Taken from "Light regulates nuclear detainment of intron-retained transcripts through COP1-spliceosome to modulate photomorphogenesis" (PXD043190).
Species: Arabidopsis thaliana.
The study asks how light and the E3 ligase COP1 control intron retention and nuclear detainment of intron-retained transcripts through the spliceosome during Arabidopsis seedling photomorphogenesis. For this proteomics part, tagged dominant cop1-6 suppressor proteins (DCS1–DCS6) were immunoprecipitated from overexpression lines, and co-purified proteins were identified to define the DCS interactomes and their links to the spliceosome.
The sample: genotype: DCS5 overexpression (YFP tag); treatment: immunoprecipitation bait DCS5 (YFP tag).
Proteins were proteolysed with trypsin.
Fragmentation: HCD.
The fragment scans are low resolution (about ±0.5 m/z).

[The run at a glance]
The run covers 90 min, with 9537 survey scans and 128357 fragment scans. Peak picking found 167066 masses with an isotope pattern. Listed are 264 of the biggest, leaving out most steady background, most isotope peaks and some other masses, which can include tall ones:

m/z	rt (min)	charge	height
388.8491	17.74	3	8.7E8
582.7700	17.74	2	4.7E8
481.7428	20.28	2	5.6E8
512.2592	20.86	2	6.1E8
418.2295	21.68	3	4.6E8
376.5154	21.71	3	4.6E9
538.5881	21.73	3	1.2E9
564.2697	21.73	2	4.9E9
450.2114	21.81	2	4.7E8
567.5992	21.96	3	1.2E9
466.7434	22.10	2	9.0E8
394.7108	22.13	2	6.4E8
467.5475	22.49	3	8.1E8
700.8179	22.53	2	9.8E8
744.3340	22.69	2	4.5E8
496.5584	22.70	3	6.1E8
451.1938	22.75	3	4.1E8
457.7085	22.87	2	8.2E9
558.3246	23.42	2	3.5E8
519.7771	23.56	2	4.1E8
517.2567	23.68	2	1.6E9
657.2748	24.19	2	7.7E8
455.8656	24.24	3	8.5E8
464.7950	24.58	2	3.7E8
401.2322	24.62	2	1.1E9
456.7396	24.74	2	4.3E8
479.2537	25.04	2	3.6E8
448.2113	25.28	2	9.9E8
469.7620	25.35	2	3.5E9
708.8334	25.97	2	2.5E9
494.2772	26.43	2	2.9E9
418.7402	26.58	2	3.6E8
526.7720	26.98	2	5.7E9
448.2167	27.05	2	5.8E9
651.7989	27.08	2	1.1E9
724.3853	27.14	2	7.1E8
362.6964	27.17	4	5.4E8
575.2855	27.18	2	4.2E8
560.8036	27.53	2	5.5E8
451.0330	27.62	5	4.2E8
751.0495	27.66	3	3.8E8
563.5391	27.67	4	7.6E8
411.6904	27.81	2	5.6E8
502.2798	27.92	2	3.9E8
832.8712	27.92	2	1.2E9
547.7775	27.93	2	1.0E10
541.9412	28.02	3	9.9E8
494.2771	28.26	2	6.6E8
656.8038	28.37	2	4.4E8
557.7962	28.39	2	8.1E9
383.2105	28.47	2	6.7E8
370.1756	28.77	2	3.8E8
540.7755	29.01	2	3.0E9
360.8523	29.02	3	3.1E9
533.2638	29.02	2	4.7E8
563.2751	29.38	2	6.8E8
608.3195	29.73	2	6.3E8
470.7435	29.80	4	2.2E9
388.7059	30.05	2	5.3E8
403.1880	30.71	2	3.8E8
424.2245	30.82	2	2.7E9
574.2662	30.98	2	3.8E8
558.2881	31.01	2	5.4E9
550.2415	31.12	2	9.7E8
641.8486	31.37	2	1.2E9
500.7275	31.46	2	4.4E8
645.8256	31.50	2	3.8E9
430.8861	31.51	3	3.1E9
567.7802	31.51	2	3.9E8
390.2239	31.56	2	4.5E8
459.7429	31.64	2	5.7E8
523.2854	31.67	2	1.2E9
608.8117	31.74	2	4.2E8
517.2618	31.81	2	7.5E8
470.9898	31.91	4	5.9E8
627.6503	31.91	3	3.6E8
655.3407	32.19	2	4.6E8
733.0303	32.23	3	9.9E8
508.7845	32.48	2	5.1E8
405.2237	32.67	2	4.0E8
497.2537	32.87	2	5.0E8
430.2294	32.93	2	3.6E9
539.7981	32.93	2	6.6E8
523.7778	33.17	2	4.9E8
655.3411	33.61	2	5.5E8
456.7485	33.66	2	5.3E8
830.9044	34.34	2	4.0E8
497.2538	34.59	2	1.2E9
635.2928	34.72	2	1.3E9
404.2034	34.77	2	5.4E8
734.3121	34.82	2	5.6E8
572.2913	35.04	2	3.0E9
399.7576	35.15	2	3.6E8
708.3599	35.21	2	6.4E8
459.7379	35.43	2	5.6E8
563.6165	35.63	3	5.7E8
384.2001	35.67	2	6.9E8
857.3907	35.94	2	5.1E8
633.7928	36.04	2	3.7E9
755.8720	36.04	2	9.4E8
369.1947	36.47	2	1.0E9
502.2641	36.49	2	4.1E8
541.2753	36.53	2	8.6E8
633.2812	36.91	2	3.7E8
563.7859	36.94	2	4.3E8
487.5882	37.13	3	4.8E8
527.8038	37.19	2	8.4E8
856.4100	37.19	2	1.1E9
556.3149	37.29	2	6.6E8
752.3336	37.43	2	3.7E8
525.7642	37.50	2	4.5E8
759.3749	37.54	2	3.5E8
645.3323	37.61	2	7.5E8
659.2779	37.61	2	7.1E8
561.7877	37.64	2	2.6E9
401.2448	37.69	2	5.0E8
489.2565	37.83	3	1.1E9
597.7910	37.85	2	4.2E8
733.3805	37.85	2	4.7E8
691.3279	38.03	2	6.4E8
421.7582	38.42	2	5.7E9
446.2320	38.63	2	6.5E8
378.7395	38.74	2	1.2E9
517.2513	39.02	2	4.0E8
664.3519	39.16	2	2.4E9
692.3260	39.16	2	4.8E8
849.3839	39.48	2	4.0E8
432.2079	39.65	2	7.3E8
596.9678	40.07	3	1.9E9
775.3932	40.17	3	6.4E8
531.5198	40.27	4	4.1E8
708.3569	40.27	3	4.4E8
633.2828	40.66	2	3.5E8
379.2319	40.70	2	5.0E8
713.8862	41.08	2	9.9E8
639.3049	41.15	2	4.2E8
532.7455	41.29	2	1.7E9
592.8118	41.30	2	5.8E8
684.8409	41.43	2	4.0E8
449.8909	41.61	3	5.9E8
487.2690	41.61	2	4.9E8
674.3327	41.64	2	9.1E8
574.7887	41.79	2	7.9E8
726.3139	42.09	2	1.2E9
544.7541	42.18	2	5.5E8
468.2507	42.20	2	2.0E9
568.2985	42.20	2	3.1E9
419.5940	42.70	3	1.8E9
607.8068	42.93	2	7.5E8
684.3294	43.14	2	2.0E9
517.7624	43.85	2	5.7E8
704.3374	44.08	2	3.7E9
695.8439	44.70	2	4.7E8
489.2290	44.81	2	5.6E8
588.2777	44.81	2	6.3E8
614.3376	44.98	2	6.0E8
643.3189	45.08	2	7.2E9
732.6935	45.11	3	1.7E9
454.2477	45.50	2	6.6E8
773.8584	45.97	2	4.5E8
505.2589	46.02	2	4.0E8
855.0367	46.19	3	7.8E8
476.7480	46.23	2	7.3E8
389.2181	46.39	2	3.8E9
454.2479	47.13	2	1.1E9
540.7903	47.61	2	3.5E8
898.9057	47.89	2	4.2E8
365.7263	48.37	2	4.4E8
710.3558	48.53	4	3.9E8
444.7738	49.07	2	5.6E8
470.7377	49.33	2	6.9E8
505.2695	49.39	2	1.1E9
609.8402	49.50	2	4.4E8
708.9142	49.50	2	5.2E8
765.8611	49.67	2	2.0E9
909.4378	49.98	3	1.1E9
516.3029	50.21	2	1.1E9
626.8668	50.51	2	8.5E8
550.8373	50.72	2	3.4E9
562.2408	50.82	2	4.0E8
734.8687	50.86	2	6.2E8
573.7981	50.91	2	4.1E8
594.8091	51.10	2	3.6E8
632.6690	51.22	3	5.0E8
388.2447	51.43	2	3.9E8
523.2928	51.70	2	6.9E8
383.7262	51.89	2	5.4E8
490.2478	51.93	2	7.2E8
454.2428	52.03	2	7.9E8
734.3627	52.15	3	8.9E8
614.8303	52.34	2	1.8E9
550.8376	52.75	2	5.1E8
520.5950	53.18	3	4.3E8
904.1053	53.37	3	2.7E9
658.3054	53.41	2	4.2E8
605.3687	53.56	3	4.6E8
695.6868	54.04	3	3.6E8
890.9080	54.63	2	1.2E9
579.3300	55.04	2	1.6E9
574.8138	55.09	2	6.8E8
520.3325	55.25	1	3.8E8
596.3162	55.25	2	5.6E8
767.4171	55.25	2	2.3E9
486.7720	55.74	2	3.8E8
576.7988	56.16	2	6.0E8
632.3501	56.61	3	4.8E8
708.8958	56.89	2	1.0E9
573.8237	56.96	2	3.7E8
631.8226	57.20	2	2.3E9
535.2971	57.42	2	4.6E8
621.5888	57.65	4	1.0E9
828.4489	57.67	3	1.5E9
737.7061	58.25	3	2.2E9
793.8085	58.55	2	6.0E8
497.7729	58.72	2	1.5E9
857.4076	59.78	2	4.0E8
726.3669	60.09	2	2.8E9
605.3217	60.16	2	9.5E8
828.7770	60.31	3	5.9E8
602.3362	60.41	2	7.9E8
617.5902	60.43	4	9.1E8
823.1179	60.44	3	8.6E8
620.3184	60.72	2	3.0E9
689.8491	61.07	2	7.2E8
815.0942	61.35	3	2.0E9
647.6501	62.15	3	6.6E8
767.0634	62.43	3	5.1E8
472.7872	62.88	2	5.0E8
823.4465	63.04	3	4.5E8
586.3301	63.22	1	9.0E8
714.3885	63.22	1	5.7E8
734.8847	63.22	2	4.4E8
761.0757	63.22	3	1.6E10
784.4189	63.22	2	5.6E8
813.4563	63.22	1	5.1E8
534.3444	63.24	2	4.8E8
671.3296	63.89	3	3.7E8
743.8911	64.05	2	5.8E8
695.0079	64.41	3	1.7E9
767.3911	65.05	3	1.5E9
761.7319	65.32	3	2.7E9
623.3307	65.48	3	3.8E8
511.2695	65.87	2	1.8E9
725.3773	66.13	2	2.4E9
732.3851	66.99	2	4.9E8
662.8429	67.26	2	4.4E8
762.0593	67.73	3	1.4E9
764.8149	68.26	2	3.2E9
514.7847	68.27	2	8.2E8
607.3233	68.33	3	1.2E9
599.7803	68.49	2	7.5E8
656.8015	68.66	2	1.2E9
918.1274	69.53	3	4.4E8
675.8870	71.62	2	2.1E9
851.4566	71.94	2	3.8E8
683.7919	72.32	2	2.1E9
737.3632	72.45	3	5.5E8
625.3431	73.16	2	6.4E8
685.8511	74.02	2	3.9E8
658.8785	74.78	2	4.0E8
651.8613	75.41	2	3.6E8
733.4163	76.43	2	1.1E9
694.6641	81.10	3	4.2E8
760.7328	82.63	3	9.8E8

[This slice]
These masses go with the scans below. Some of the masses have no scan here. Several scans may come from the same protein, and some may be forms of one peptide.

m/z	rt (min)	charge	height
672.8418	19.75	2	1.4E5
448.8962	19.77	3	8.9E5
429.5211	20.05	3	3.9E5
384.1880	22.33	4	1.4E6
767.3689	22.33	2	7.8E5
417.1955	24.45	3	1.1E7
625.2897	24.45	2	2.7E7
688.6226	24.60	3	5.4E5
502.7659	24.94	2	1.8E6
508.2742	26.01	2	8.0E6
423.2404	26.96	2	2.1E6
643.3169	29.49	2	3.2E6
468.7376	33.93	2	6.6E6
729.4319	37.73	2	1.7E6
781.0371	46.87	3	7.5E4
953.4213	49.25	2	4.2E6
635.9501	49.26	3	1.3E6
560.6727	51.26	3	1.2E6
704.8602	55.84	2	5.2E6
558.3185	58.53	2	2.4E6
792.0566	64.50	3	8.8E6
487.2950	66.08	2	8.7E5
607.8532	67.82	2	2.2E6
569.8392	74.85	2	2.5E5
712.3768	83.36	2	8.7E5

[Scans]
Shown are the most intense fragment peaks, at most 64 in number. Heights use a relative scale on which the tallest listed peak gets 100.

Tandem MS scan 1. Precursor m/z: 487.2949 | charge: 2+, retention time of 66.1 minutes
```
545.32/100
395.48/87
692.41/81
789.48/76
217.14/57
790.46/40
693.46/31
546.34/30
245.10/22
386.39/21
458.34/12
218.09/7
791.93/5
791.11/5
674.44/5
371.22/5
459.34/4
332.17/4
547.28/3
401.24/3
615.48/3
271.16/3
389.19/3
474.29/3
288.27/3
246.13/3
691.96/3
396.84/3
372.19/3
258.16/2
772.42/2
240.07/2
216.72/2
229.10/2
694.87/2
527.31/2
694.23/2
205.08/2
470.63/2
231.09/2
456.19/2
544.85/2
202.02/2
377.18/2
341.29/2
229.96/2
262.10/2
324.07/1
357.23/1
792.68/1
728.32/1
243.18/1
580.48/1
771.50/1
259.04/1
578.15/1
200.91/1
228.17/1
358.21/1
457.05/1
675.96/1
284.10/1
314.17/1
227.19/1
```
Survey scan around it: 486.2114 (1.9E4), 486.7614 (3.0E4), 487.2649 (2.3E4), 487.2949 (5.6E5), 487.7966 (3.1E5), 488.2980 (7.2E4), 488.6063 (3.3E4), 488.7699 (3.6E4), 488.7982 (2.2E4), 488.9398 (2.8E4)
Ions assigned:
y2-NH3 271.16
y2 288.27
y7-H2O^2+ 386.39
y7^2+ 395.48
y4 458.34
y4 isotope 459.34
y5-H2O 527.31
y5 545.32
y5 isotope 546.34
y6-H2O 674.44
y6 692.41
y6 isotope 693.46
y7-NH3 772.42
y7 789.48
y7 isotope 790.46
Hits:
  ALPFSGILR - 0.95
Protein: Zinc metalloproteinase aureolysin (T20O10_20, Q9LYC9)

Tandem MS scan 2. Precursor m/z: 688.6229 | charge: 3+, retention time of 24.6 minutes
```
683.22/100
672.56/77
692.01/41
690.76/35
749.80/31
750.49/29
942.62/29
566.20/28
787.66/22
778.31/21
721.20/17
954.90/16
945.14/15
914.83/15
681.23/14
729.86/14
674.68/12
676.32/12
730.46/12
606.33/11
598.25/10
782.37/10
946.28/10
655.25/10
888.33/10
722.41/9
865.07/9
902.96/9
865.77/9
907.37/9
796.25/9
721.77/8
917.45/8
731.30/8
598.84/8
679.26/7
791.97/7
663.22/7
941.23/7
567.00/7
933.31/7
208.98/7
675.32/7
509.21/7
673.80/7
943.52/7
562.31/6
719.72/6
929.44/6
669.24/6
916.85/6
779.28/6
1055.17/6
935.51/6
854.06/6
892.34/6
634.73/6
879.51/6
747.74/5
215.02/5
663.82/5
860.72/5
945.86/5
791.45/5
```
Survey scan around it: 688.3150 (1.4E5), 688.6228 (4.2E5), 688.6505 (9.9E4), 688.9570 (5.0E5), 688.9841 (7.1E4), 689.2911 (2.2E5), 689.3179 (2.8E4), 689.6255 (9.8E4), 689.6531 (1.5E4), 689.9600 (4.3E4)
Ions assigned:
y2-NH3 215.02
y5 509.21
y12^2+ 562.31
y6 566.20
b6 606.33
y14^2+ 672.56
y7 681.23
b14^2+ 692.01
b7 721.20
y15^2+ 729.86
b15^2+ 749.80
y16^2+ 787.66
y8 796.25
y17^2+ 865.77
b18^2+ 888.33
b19^2+ 916.85
b9 941.23
b20^2+ 945.14
Hits:
  YGGGRDDGYGGGRDDGYGGGR - 0.99
Protein: hypothetical protein (AT9943_LOCUS10343, A0A7G2EM26)

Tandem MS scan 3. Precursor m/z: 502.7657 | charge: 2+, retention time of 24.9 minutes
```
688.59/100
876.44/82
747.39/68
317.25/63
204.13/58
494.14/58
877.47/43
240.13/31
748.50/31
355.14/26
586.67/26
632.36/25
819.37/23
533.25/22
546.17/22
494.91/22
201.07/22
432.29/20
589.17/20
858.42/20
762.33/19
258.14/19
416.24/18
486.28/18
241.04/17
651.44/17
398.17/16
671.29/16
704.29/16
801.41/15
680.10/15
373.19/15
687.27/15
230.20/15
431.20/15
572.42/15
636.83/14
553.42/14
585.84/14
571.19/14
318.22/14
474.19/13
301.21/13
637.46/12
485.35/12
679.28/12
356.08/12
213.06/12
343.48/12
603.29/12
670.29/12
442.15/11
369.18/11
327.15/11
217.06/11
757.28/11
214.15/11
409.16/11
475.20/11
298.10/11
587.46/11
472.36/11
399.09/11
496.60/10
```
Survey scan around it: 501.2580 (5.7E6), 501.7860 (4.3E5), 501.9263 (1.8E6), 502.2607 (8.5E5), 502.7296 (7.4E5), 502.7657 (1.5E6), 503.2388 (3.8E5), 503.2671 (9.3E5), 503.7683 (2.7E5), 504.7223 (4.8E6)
Ions assigned:
y2 204.13
a2 230.20
b2-H2O 240.13
b2 258.14
y3 317.25
b3-H2O 355.14
b3 373.19
y4 432.29
precursor-H2O^2+ 494.14
y5 533.25
y6 632.36
b6-H2O 670.29
b6-NH3 671.29
y7 747.39
y7 isotope 748.50
b7 801.41
b8 858.42
y8 876.44
y8 isotope 877.47
Hits:
  KEDVTDLGK - 0.99
Protein: Large ribosomal subunit protein bL9c (AT9943_LOCUS12757, A0A7G2EQ94)

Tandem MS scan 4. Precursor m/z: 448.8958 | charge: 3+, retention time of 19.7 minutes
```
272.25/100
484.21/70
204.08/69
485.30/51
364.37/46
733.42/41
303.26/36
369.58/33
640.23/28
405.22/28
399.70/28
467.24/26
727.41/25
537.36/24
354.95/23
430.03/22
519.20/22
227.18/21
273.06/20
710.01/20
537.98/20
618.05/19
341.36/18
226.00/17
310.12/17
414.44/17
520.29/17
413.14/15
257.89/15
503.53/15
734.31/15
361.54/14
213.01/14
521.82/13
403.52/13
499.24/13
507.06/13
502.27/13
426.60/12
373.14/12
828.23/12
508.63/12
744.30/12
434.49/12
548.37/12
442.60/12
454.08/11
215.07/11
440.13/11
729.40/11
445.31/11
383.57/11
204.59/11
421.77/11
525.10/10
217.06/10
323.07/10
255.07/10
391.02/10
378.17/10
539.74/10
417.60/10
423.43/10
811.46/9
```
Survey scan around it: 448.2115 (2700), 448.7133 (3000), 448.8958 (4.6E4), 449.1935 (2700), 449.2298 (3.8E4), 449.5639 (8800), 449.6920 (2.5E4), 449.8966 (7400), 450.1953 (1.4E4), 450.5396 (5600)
Ions assigned:
y2 204.08
b2 272.25
y3 303.26
b6^2+ 364.37
b4-NH3 467.24
b4 484.21
y5 519.20
b9^2+ 521.82
y10^2+ 537.36
b6 727.41
y7 733.42
y7 isotope 734.31
Hits:
  RDPDKDVDTVGK - 0.99
Protein: Arabinosyltransferase RRA3 (RRA3, Q9LN62)

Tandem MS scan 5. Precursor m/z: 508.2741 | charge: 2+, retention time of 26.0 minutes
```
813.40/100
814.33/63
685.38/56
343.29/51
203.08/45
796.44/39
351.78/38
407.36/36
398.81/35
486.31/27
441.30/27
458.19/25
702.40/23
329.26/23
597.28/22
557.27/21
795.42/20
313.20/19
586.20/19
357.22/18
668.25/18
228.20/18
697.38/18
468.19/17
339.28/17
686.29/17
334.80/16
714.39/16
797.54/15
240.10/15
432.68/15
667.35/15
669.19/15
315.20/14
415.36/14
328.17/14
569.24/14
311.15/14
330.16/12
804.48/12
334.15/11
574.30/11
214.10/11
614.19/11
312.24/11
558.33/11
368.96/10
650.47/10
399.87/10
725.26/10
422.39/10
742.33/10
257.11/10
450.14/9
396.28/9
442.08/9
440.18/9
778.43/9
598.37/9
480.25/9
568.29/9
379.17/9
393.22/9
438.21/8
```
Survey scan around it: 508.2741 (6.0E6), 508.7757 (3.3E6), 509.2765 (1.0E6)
Ions assigned:
y2 203.08
b2 228.20
y3-H2O 313.20
a3 329.26
b3-H2O 339.28
b6^2+ 343.29
b3 357.22
b7^2+ 407.36
b4 486.31
b5 557.27
b6-H2O 667.35
b6 685.38
b6 isotope 686.29
b7-H2O 795.42
b7 813.40
b7 isotope 814.33
Hits:
  VKEEAQQLA - 0.99
Protein: Large ribosomal subunit protein bL9c (AT9943_LOCUS12757, A0A7G2EQ94)

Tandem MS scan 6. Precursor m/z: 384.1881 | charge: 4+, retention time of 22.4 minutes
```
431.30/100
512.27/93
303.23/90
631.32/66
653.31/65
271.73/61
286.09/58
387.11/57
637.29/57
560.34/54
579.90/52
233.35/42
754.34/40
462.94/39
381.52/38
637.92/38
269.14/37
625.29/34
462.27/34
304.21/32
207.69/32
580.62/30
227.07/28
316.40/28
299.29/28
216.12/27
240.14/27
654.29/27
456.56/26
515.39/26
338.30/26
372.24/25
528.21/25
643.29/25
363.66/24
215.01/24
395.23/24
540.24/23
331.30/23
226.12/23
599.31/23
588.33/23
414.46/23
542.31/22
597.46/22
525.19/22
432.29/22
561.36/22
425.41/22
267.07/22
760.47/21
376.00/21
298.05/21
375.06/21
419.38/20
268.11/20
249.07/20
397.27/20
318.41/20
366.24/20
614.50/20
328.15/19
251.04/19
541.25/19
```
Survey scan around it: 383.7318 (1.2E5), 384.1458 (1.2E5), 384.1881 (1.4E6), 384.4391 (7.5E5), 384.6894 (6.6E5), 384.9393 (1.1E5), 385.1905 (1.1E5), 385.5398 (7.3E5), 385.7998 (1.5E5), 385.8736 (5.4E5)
Ions assigned:
y2 303.23
b5^2+ 331.30
b3 376.00
y9^3+ 387.11
y3 431.30
y3 isotope 432.29
y8^2+ 515.39
y4-H2O 542.31
y4 560.34
y4 isotope 561.36
y9^2+ 579.90
y5 631.32
y10^2+ 637.29
b5-H2O 643.29
y6 760.47
Hits:
  MEDERIEAEKQR - 0.99
Protein: Large ribosomal subunit protein bL9c (AT9943_LOCUS12757, A0A7G2EQ94)

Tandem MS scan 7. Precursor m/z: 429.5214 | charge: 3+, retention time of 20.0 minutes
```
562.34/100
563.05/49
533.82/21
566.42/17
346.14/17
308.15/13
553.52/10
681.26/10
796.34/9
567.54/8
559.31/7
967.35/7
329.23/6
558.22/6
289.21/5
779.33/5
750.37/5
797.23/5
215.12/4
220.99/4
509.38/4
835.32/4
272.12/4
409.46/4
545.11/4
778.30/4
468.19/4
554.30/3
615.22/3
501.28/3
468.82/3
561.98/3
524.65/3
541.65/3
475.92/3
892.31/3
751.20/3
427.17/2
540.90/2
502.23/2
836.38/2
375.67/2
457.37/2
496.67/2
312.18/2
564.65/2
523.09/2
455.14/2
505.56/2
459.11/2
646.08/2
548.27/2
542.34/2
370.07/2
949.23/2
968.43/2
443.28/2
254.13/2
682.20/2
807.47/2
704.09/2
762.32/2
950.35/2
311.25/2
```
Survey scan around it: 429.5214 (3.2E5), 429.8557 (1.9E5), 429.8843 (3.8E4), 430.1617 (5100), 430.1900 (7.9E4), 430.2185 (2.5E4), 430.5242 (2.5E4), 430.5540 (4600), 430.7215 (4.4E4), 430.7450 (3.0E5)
Compared with scan 2, the neutral mass is about 777.30 Da lighter. Recurring here: that scan's y5, y6, y7, y8 and y12^2+.
Ions assigned:
y2-NH3 215.12
b2 220.99
y3-NH3 272.12
y3 289.21
y4 346.14
y5 509.38
y11^2+ 533.82
y12-H2O^2+ 553.52
y12^2+ 562.34
y6 566.42
y6 isotope 567.54
y7 681.26
y7 isotope 682.20
b8 778.30
y8 796.34
y8 isotope 797.23
Hits:
  YGGGRDDGYGGGR - 0.99
Protein: hypothetical protein (AT9943_LOCUS10343, A0A7G2EM26)

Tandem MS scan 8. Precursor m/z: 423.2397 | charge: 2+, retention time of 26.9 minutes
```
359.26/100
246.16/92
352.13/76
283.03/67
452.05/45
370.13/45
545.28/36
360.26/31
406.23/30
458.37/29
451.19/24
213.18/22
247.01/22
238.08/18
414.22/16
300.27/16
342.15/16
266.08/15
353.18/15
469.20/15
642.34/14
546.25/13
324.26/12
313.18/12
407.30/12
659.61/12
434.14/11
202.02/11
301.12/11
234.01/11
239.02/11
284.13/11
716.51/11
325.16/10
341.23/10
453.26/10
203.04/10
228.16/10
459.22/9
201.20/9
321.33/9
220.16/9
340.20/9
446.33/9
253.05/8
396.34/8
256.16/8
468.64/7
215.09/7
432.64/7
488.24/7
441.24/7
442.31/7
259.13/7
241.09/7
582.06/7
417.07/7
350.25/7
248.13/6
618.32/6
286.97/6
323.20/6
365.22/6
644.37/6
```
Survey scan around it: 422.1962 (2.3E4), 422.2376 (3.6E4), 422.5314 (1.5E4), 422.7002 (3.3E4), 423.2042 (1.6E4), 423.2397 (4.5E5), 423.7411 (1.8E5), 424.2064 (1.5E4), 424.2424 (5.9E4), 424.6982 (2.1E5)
Ions assigned:
y2-H2O 228.16
y2 246.16
b3-H2O 283.03
y3-H2O 341.23
y3 359.26
y3 isotope 360.26
b4-H2O 370.13
precursor-H2O^2+ 414.22
y4-NH3 441.24
y4 458.37
y4 isotope 459.22
b5-H2O 469.20
y5 545.28
y5 isotope 546.25
y7 716.51
Hits:
  EGNSVLVK - 0.95
Protein: ABC transporter C family member 1 (ABCC1, Q9C8G9)

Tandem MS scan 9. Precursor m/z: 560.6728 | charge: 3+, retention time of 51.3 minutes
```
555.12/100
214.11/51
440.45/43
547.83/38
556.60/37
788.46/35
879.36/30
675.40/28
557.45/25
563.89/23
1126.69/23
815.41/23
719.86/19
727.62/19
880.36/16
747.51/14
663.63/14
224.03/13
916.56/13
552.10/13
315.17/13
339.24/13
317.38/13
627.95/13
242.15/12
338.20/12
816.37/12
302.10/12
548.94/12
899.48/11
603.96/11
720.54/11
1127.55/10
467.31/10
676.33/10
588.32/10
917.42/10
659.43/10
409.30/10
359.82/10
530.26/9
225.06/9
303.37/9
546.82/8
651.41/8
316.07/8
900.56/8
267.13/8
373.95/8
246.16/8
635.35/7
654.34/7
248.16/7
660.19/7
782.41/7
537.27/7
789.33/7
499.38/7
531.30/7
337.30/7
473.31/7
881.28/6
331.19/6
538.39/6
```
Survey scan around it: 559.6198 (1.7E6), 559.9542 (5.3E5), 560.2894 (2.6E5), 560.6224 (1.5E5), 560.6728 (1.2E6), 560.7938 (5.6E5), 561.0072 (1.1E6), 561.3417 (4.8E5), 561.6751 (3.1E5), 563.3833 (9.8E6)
Ions assigned:
a2 214.11
b2 242.15
y2 246.16
b3-H2O 337.30
b3-NH3 or y6^2+ 338.20
b7-H2O^2+ 373.95
b4-NH3 409.30
y4 473.31
b5-NH3 537.27
b10^2+ 546.82
y10^2+ 563.89
y5 588.32
y11^2+ 627.95
b6 651.41
y12-H2O^2+ 654.34
b12-H2O^2+ 659.43
y12^2+ 663.63
y6 675.40
y6 isotope 676.33
y13^2+ 719.86
b7-NH3 747.51
y7 788.46
y7 isotope 789.33
y8-NH3 899.48
y8-NH3 isotope 900.56
y8 916.56
y8 isotope 917.42
y10 1126.69
y10 isotope 1127.55
Hits:
  QILAKPIQLSDQVVK - 0.99
Protein: Armadillo repeat only 2 (ARO2, Q9FKW5)

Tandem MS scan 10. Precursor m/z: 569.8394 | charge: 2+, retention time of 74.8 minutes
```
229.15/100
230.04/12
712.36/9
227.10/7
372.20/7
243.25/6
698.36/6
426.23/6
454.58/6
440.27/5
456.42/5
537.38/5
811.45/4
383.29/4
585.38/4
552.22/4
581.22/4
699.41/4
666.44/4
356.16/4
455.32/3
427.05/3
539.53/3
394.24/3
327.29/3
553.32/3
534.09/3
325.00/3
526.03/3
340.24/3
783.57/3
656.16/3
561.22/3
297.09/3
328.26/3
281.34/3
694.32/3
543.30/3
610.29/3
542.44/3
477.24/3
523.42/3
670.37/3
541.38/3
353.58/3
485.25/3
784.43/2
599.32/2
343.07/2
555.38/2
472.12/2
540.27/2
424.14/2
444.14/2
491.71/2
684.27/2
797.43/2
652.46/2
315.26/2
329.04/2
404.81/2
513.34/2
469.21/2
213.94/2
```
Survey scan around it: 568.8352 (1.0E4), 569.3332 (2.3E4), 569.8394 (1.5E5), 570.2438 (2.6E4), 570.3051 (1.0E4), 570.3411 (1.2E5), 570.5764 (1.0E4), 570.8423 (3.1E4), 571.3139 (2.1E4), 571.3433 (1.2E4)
Ions assigned:
b2 227.10
y2 229.15
b3 340.24
b4 469.21
y6 541.38
y7 670.37
b7-H2O 694.32
b7 712.36
b8 811.45
Hits:
  LIIEEGGVVPL - 0.99
Protein: Armadillo repeat only 2 (ARO2, Q9FKW5)

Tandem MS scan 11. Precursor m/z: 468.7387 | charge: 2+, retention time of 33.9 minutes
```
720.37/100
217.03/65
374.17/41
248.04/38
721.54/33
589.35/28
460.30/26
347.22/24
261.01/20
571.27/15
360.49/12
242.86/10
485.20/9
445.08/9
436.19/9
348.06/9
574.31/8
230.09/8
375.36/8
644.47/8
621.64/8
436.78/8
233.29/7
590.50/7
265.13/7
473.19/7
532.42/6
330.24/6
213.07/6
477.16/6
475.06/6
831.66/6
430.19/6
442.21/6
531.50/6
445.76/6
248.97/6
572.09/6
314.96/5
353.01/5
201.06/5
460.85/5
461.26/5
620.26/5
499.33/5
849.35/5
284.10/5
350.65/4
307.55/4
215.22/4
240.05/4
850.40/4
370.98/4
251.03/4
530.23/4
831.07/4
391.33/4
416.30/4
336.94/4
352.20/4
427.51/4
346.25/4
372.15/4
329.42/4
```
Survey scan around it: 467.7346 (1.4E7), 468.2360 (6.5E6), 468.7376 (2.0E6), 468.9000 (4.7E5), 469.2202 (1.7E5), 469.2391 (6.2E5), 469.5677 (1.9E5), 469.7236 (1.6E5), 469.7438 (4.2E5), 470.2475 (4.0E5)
Ions assigned:
b2 217.03
y2-H2O 230.09
y2 248.04
y3 347.22
b3 348.06
y4-H2O 442.21
y4 460.30
b4 477.16
y5-H2O 571.27
y5-H2O isotope 572.09
y5 589.35
y5 isotope 590.50
y6 720.37
y6 isotope 721.54
y7 849.35
Hits:
  SEMEIVTK - 0.99
Protein: Probable ubiquitin conjugation factor E4 (PUB1, Q9LF41)

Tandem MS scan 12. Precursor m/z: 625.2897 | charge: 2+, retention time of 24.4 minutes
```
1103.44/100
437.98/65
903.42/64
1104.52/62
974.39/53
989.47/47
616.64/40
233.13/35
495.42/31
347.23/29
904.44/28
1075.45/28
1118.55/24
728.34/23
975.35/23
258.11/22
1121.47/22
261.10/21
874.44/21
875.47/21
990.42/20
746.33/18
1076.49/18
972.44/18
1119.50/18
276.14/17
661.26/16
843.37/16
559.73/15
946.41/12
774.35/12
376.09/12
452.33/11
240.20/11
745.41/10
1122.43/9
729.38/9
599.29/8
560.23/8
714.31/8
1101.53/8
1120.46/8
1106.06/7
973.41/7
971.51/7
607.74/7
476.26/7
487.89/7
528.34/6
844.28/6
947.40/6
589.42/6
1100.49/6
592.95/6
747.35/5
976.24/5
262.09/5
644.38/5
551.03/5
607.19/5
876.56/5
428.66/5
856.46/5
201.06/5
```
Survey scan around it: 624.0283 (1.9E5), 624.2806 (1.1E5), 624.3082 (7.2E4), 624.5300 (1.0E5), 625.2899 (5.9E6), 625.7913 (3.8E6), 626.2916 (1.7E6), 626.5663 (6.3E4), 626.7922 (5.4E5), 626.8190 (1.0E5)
Against scan 6, this peptide measures about 284.16 Da lighter. Shared peaks include that scan's b3. Shifted by that mass, divided by the ion's charge: that scan's y4 to 276.14 (y2 here), y5 to 347.23 (y3 here), y6 to 476.26 (y4 here), y9^2+ to 437.98 (y7^2+ here), y10^2+ to 495.42 (y8^2+ here).
Ions assigned:
a2 233.13
y2-H2O 258.11
b2 261.10
y2 276.14
y3 347.23
b3 376.09
y7^2+ 437.98
b7^2+ 452.33
y4 476.26
y8^2+ 495.42
y9^2+ 559.73
y5 589.42
precursor-H2O^2+ 616.64
b5-NH3 644.38
b5 661.26
y6 745.41
a6 746.33
b6 774.35
y7-H2O 856.46
y7 874.44
b7 903.42
b7 isotope 904.44
a8 946.41
y8-H2O 971.51
y8-NH3 972.44
y8-NH3 isotope 973.41
b8 974.39
b8 isotope 975.35
y8 989.47
y8 isotope 990.42
a9 1075.45
y9-H2O 1100.49
y9-NH3 1101.53
b9 1103.44
b9 isotope 1104.52
y9 1118.55
y9 isotope 1119.50
Hits:
  MEDERIEAEK - 0.99
Protein: Large ribosomal subunit protein bL9c (AT9943_LOCUS12757, A0A7G2EQ94)

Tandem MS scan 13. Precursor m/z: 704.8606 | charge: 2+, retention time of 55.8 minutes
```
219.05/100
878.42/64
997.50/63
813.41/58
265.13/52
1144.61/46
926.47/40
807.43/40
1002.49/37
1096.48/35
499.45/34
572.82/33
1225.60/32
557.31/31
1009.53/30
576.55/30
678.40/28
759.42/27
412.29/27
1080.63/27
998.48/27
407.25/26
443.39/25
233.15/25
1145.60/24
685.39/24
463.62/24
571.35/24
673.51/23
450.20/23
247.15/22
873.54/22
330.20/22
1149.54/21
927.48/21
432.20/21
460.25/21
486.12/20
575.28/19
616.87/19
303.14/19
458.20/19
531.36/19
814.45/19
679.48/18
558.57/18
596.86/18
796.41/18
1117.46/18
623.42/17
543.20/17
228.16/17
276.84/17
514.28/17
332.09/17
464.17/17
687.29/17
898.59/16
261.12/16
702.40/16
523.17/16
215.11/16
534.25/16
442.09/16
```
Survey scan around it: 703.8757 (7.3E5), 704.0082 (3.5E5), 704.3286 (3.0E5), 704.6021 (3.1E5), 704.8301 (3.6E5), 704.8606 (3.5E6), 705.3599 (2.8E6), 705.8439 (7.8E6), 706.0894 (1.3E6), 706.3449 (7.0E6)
Compared with scan 5, the neutral mass is about 393.17 Da heavier. The peaks in common include scan 5's b2, b4, b5, b6, b7 and b7^2+.
Ions assigned:
b2 228.16
y2-H2O 247.15
y2 265.13
b7^2+ 407.25
y3 412.29
a4 458.20
b4 486.12
b9^2+ 499.45
b5 557.31
b10^2+ 572.82
b6 685.39
b7-NH3 796.41
b7 813.41
b7 isotope 814.45
b8 926.47
b8 isotope 927.48
b9 997.50
b9 isotope 998.48
b10 1144.61
b10 isotope 1145.60
b11-H2O 1225.60
Hits:
  VKEEAQQLAM(ox)VF - 0.99
Protein: Large ribosomal subunit protein bL9c (AT9943_LOCUS12757, A0A7G2EQ94)

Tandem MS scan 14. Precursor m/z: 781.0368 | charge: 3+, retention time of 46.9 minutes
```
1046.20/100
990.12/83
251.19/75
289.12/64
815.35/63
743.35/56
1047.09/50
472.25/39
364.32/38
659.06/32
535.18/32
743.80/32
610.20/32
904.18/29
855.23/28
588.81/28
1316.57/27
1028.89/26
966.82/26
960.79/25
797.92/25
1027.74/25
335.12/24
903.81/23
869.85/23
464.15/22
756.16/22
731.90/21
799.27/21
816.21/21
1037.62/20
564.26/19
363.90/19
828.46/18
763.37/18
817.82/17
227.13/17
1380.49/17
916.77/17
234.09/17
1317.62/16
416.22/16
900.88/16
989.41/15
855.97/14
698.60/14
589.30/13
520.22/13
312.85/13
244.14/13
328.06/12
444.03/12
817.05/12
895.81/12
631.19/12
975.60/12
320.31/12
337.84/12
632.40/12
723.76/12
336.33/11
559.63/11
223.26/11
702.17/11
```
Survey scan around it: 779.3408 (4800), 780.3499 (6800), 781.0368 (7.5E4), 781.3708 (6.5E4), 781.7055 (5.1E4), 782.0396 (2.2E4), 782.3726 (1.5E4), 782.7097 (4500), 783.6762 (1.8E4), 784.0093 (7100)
Ions assigned:
b2 251.19
y2 289.12
b3 364.32
y9^2+ 472.25
b5 535.18
y6 631.19
y13^2+ 659.06
y21^3+ 743.35
y15^2+ 797.92
y8 815.35
y8 isotope 816.21
b16^2+ 855.97
y17^2+ or b18-H2O^2+ 903.81
y19^2+ 989.41
y20^2+ 1046.20
y13 1316.57
y13 isotope 1317.62
Hits:
  IHLGNPDMFGNSDKPSGGLDNR - 0.99
Protein: Probable ubiquitin conjugation factor E4 (PUB1, Q9LF41)

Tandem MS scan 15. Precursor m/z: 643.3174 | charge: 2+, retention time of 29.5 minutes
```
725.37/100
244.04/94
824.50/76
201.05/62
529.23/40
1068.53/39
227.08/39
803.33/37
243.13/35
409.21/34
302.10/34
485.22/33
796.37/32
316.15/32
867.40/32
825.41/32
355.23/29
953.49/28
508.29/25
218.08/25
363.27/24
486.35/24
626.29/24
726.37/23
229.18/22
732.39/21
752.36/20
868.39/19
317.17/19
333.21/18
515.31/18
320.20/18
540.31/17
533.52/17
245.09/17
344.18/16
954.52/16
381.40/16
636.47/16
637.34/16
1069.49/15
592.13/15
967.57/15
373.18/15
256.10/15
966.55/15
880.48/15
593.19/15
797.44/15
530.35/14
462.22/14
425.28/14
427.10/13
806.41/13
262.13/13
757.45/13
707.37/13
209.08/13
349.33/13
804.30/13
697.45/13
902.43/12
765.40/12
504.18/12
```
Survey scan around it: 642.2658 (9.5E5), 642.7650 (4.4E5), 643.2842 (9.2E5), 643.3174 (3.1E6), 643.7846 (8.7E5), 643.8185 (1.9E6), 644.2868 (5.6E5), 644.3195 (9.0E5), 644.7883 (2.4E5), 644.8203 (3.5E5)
Ions assigned:
y2-NH3 201.05
y2 218.08
y3-NH3 316.15
b3 317.17
y3 333.21
y4 462.22
b5 529.23
b5 isotope 530.35
b6 626.29
b7-H2O 707.37
b7 725.37
b7 isotope 726.37
y7 757.45
b8-H2O 806.41
b8 824.50
b8 isotope 825.41
b9 953.49
b9 isotope 954.52
b10 1068.53
b10 isotope 1069.49
Hits:
  TSKPDPVVEDQA - 0.99
Protein: Small ribosomal subunit protein uS5x (RPS2C, P49688)

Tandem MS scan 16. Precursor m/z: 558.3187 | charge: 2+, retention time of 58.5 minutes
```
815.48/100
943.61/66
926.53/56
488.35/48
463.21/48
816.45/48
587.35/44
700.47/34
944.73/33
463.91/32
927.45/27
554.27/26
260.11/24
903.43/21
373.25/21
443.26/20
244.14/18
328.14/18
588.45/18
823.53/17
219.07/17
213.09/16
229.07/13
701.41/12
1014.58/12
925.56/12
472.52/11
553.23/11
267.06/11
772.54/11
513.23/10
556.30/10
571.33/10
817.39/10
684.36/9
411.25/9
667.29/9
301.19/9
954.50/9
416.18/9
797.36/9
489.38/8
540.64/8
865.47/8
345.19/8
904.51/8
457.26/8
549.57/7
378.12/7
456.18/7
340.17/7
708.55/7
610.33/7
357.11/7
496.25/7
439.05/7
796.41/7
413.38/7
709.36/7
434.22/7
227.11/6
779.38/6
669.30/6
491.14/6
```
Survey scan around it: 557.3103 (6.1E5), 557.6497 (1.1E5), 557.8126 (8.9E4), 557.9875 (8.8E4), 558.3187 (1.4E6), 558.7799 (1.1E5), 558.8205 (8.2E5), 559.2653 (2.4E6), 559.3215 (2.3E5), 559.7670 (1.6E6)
Ions assigned:
y2 260.11
b3 301.19
y3 373.25
b4 416.18
y8^2+ 472.52
y4 488.35
y4 isotope 489.38
y5 587.35
y5 isotope 588.45
b6-H2O 610.33
y6 700.47
y6 isotope 701.41
y7 815.48
y7 isotope 816.45
y8-H2O 925.56
y8-NH3 926.53
y8-NH3 isotope 927.45
y8 943.61
y8 isotope 944.73
y9 1014.58
Hits:
  TAQDLVDIIK - 0.99
Protein: Large ribosomal subunit protein bL9c (AT9943_LOCUS12757, A0A7G2EQ94)

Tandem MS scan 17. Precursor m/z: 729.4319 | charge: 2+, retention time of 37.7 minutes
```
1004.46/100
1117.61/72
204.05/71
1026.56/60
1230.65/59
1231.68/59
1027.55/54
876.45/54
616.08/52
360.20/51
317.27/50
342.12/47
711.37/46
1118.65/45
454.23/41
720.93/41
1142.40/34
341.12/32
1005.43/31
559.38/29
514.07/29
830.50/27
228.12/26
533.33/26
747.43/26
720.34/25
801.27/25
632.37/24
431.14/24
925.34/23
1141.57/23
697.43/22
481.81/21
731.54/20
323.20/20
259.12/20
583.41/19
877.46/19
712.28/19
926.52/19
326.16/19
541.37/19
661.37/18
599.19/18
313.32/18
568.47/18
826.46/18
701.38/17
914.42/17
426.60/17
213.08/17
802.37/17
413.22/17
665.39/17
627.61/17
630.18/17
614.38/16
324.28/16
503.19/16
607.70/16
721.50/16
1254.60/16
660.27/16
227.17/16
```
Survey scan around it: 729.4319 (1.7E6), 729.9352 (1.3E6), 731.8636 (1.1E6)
Relative to scan 3, the neutral mass is about 453.33 Da heavier. Shared peaks include that scan's y2, y3, y5, y6, y7 and y8. Moved by the same mass: that scan's b2 to 711.37 (b6 here), b3 to 826.46 (b7 here), b7 to 1254.60 (b11 here).
Ions assigned:
y2 204.05
b2 228.12
a3 313.32
y3 317.27
b3-H2O 323.20
b3 341.12
b4 454.23
y5 533.33
y10^2+ 559.38
y6-H2O 614.38
y11^2+ 616.08
y6 632.37
y12^2+ 665.39
b6 711.37
b6 isotope 712.28
precursor-H2O^2+ 720.34
y7 747.43
b7 826.46
y8 876.45
y8 isotope 877.46
b8 925.34
y9 1004.46
y9 isotope 1005.43
b9 1026.56
y10 1117.61
y10 isotope 1118.65
b10 1141.57
y11 1230.65
b11 1254.60
Hits:
  KVILKEDVTDLGK - 0.99
Protein: Large ribosomal subunit protein bL9c (AT9943_LOCUS12757, A0A7G2EQ94)

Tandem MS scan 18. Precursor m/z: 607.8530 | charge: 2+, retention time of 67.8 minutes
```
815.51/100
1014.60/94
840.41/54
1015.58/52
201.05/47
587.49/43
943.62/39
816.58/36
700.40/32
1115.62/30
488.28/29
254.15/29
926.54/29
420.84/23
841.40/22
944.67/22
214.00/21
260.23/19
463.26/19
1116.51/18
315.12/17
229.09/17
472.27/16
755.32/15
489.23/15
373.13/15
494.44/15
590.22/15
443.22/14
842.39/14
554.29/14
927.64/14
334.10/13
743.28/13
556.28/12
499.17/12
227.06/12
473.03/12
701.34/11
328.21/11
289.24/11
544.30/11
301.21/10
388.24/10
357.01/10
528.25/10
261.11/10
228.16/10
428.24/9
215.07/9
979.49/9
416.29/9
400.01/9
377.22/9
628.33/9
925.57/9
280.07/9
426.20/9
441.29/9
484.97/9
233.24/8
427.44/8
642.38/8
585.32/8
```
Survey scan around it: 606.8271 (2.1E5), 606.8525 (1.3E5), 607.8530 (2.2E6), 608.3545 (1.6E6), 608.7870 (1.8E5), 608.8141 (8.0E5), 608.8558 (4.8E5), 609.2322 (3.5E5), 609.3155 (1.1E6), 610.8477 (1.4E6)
Against scan 16, the neutral mass is about 99.07 Da heavier. Recurring here: scan 16's y2, y4, y5, y6, y7, y8, y8^2+ and y9.
Ions assigned:
b2 201.05
b3-H2O 254.15
y2 260.23
y8^2+ 472.27
y4 488.28
y5 587.49
b6 628.33
y6 700.40
y6 isotope 701.34
y7 815.51
y7 isotope 816.58
y8-H2O 925.57
y8-NH3 926.54
y8-NH3 isotope 927.64
y8 943.62
y8 isotope 944.67
y9 1014.60
y9 isotope 1015.58
y10 1115.62
y10 isotope 1116.51
Hits:
  VTAQDLVDIIK - 0.99
Protein: Large ribosomal subunit protein bL9c (AT9943_LOCUS12757, A0A7G2EQ94)

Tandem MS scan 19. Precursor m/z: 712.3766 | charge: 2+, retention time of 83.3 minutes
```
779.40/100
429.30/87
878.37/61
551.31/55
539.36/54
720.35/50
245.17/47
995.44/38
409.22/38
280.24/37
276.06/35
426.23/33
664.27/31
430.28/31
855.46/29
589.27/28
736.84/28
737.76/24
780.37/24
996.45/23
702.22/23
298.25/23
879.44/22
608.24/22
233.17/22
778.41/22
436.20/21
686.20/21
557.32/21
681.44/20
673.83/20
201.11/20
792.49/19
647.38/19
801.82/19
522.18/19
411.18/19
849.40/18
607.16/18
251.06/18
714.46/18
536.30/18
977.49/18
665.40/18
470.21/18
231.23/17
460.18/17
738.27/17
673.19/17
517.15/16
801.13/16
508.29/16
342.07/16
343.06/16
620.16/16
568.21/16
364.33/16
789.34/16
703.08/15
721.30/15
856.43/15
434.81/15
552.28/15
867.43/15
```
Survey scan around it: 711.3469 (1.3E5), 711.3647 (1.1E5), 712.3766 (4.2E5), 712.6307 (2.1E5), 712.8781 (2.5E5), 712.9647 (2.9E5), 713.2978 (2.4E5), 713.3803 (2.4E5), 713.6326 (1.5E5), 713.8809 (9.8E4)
Ions assigned:
b2-H2O 233.17
y2 245.17
b2 251.06
y4 429.30
y4 isotope 430.28
a5 508.29
b5 536.30
y5 557.32
b6-H2O 589.27
b6 607.16
b7 720.35
b7 isotope 721.30
b8-H2O 849.40
b8 867.43
b9-H2O 977.49
b9 995.44
b9 isotope 996.45
Hits:
  YSVGEALFQPSIL - 0.99
Protein: Actin-related protein 7 (ARP7, Q8L4Y5)

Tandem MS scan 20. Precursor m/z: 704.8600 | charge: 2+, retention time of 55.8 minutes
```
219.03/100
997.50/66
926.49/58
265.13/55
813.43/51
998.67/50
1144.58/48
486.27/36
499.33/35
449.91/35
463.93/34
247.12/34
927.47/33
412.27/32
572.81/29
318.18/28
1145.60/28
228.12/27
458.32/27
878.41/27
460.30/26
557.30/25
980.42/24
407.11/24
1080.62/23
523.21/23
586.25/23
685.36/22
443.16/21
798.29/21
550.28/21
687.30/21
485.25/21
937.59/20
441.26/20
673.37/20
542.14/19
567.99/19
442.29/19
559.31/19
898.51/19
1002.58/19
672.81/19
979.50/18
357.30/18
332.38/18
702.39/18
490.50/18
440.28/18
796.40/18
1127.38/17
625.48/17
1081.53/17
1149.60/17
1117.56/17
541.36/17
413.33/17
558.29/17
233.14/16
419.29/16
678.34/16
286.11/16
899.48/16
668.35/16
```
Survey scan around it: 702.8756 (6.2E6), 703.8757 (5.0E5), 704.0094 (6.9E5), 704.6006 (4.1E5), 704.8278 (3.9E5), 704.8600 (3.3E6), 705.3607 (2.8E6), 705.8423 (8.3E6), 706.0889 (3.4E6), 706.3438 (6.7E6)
The same precursor as scan 13 and at about the same time. Recurring here: that scan's b6, b7, b8, b9, b9^2+, b10, y2 and y3.
Ions assigned:
b2 228.12
y2-H2O 247.12
y2 265.13
b3 357.30
y3 412.27
a4 458.32
b8^2+ 463.93
b4 486.27
b9^2+ 499.33
b5 557.30
b6-NH3 668.35
b6 685.36
b7-NH3 796.40
b7 813.43
a8 898.51
b8 926.49
b8 isotope 927.47
b9-H2O 979.50
b9-NH3 980.42
b9 997.50
b9 isotope 998.67
b10 1144.58
b10 isotope 1145.60
Hits:
  VKEEAQQLAM(ox)VF - 0.99
Protein: Large ribosomal subunit protein bL9c (AT9943_LOCUS12757, A0A7G2EQ94)

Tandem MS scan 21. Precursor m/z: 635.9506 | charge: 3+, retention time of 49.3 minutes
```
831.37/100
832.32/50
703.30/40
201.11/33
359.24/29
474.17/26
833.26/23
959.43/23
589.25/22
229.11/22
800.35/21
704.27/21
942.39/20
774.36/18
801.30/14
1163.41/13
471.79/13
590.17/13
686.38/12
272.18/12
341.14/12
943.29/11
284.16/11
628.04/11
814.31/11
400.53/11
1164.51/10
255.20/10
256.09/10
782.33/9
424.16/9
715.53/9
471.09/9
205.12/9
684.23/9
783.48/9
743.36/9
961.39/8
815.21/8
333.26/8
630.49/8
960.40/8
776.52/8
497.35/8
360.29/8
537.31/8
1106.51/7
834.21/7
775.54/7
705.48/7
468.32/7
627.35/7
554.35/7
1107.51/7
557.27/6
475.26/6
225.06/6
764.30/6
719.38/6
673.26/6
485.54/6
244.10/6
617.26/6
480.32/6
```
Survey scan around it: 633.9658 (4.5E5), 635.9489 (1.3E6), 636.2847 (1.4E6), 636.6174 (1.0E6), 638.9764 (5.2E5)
Ions assigned:
a2 201.11
b2 229.11
y2-NH3 255.20
y2 272.18
y3-H2O 341.14
y3 359.24
y3 isotope 360.29
y4 or b9^2+ 474.17
y9^2+ 480.32
b6 557.27
y5 589.25
y6 703.30
y6 isotope 704.27
b7 743.36
y7 774.36
y7 isotope 775.54
b8-H2O 782.33
b8 800.35
b8 isotope 801.30
y8-NH3 814.31
y8 831.37
y8 isotope 832.32
y9-NH3 942.39
y9-NH3 isotope 943.29
y9 959.43
y9 isotope 960.40
y10 1106.51
y10 isotope 1107.51
y11 1163.41
y11 isotope 1164.51
Hits:
  VESSGPWGFQGANDDSPR - 0.99
Protein: Large ribosomal subunit protein bL9c (AT9943_LOCUS12757, A0A7G2EQ94)

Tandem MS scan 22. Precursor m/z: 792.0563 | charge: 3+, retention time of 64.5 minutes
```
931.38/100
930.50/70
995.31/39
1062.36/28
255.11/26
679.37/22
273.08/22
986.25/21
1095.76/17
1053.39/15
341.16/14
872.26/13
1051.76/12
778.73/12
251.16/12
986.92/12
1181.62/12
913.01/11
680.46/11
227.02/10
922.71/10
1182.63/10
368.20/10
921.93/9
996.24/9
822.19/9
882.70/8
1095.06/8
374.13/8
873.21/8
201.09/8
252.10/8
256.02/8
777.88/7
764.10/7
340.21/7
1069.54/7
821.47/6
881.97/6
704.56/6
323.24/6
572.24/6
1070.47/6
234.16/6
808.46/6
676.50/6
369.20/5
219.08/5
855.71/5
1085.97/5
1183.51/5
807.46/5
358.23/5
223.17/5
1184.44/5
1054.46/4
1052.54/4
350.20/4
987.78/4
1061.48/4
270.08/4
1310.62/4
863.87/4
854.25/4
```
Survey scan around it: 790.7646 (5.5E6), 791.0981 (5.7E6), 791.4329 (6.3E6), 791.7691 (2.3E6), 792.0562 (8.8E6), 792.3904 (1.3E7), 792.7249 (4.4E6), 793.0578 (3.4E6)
Ions assigned:
y2-H2O 201.09
y2 219.08
b3-H2O 255.11
b3 273.08
a4 358.23
b4-H2O 368.20
y6 679.37
y6 isotope 680.46
y7 807.46
y15^2+ 881.97
y8 922.71
y16^2+ 930.50
y17-H2O^2+ 986.25
y17^2+ 995.31
y18^2+ 1051.76
y9 1069.54
y9 isotope 1070.47
y19^2+ 1095.06
Hits:
  ANSIEPPRLPDDFDKPEFSTV - 0.99
Protein: Large ribosomal subunit protein bL9c (AT9943_LOCUS12757, A0A7G2EQ94)

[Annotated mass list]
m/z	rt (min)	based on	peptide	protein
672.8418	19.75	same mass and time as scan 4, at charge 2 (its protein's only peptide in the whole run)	RDPDKDVDTVGK	RRA3 (rests on one peptide)
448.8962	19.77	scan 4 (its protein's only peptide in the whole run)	RDPDKDVDTVGK	RRA3 (rests on one peptide)
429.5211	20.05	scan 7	YGGGRDDGYGGGR	hypothetical protein (A0A7G2EM26)
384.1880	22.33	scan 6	MEDERIEAEKQR	Large ribosomal subunit protein bL9c (A0A7G2EQ94)
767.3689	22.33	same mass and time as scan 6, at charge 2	MEDERIEAEKQR	Large ribosomal subunit protein bL9c (A0A7G2EQ94)
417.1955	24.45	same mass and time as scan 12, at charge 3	MEDERIEAEK	Large ribosomal subunit protein bL9c (A0A7G2EQ94)
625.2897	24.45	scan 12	MEDERIEAEK	Large ribosomal subunit protein bL9c (A0A7G2EQ94)
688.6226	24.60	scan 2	YGGGRDDGYGGGRDDGYGGGR	hypothetical protein (A0A7G2EM26)
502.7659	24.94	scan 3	KEDVTDLGK	Large ribosomal subunit protein bL9c (A0A7G2EQ94)
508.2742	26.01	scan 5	VKEEAQQLA	Large ribosomal subunit protein bL9c (A0A7G2EQ94)
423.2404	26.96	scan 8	EGNSVLVK	ABCC1
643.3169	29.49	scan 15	TSKPDPVVEDQA	RPS2C
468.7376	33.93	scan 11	SEMEIVTK	PUB1
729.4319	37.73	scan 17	KVILKEDVTDLGK	Large ribosomal subunit protein bL9c (A0A7G2EQ94)
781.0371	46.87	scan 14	IHLGNPDMFGNSDKPSGGLDNR	PUB1
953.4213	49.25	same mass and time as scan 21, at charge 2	VESSGPWGFQGANDDSPR	Large ribosomal subunit protein bL9c (A0A7G2EQ94)
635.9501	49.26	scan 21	VESSGPWGFQGANDDSPR	Large ribosomal subunit protein bL9c (A0A7G2EQ94)
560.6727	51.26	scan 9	QILAKPIQLSDQVVK	ARO2
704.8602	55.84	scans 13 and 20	VKEEAQQLAM(ox)VF	Large ribosomal subunit protein bL9c (A0A7G2EQ94)
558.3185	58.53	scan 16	TAQDLVDIIK	Large ribosomal subunit protein bL9c (A0A7G2EQ94)
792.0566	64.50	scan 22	ANSIEPPRLPDDFDKPEFSTV	Large ribosomal subunit protein bL9c (A0A7G2EQ94)
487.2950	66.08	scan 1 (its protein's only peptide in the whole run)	ALPFSGILR	Zinc metalloproteinase aureolysin (Q9LYC9) (rests on one peptide)
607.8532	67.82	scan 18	VTAQDLVDIIK	Large ribosomal subunit protein bL9c (A0A7G2EQ94)
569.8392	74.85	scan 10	LIIEEGGVVPL	ARO2
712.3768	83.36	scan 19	YSVGEALFQPSIL	ARP7

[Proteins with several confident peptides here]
- Scans 2 and 7: 2 peptides of hypothetical protein (AT9943_LOCUS10343, A0A7G2EM26). These scans cover residues 287-307 of its 433 residues.
- Scans 3, 5, 6, 12, 13, 16, 17, 18, 20, 21 and 22: 10 peptides of Large ribosomal subunit protein bL9c (AT9943_LOCUS12757, A0A7G2EQ94). These scans cover residues 517-537, 581-598, 875-887, 922-945 and 967-977 of its 1021 residues.
- Scans 9 and 10: 2 peptides of Armadillo repeat only 2 (ARO2, Q9FKW5). These scans cover residues 7-21 and 184-194 of its 651 residues.
- Scans 11 and 14: 2 peptides of Probable ubiquitin conjugation factor E4 (PUB1, Q9LF41). These scans cover residues 106-113 and 125-146 of its 1038 residues.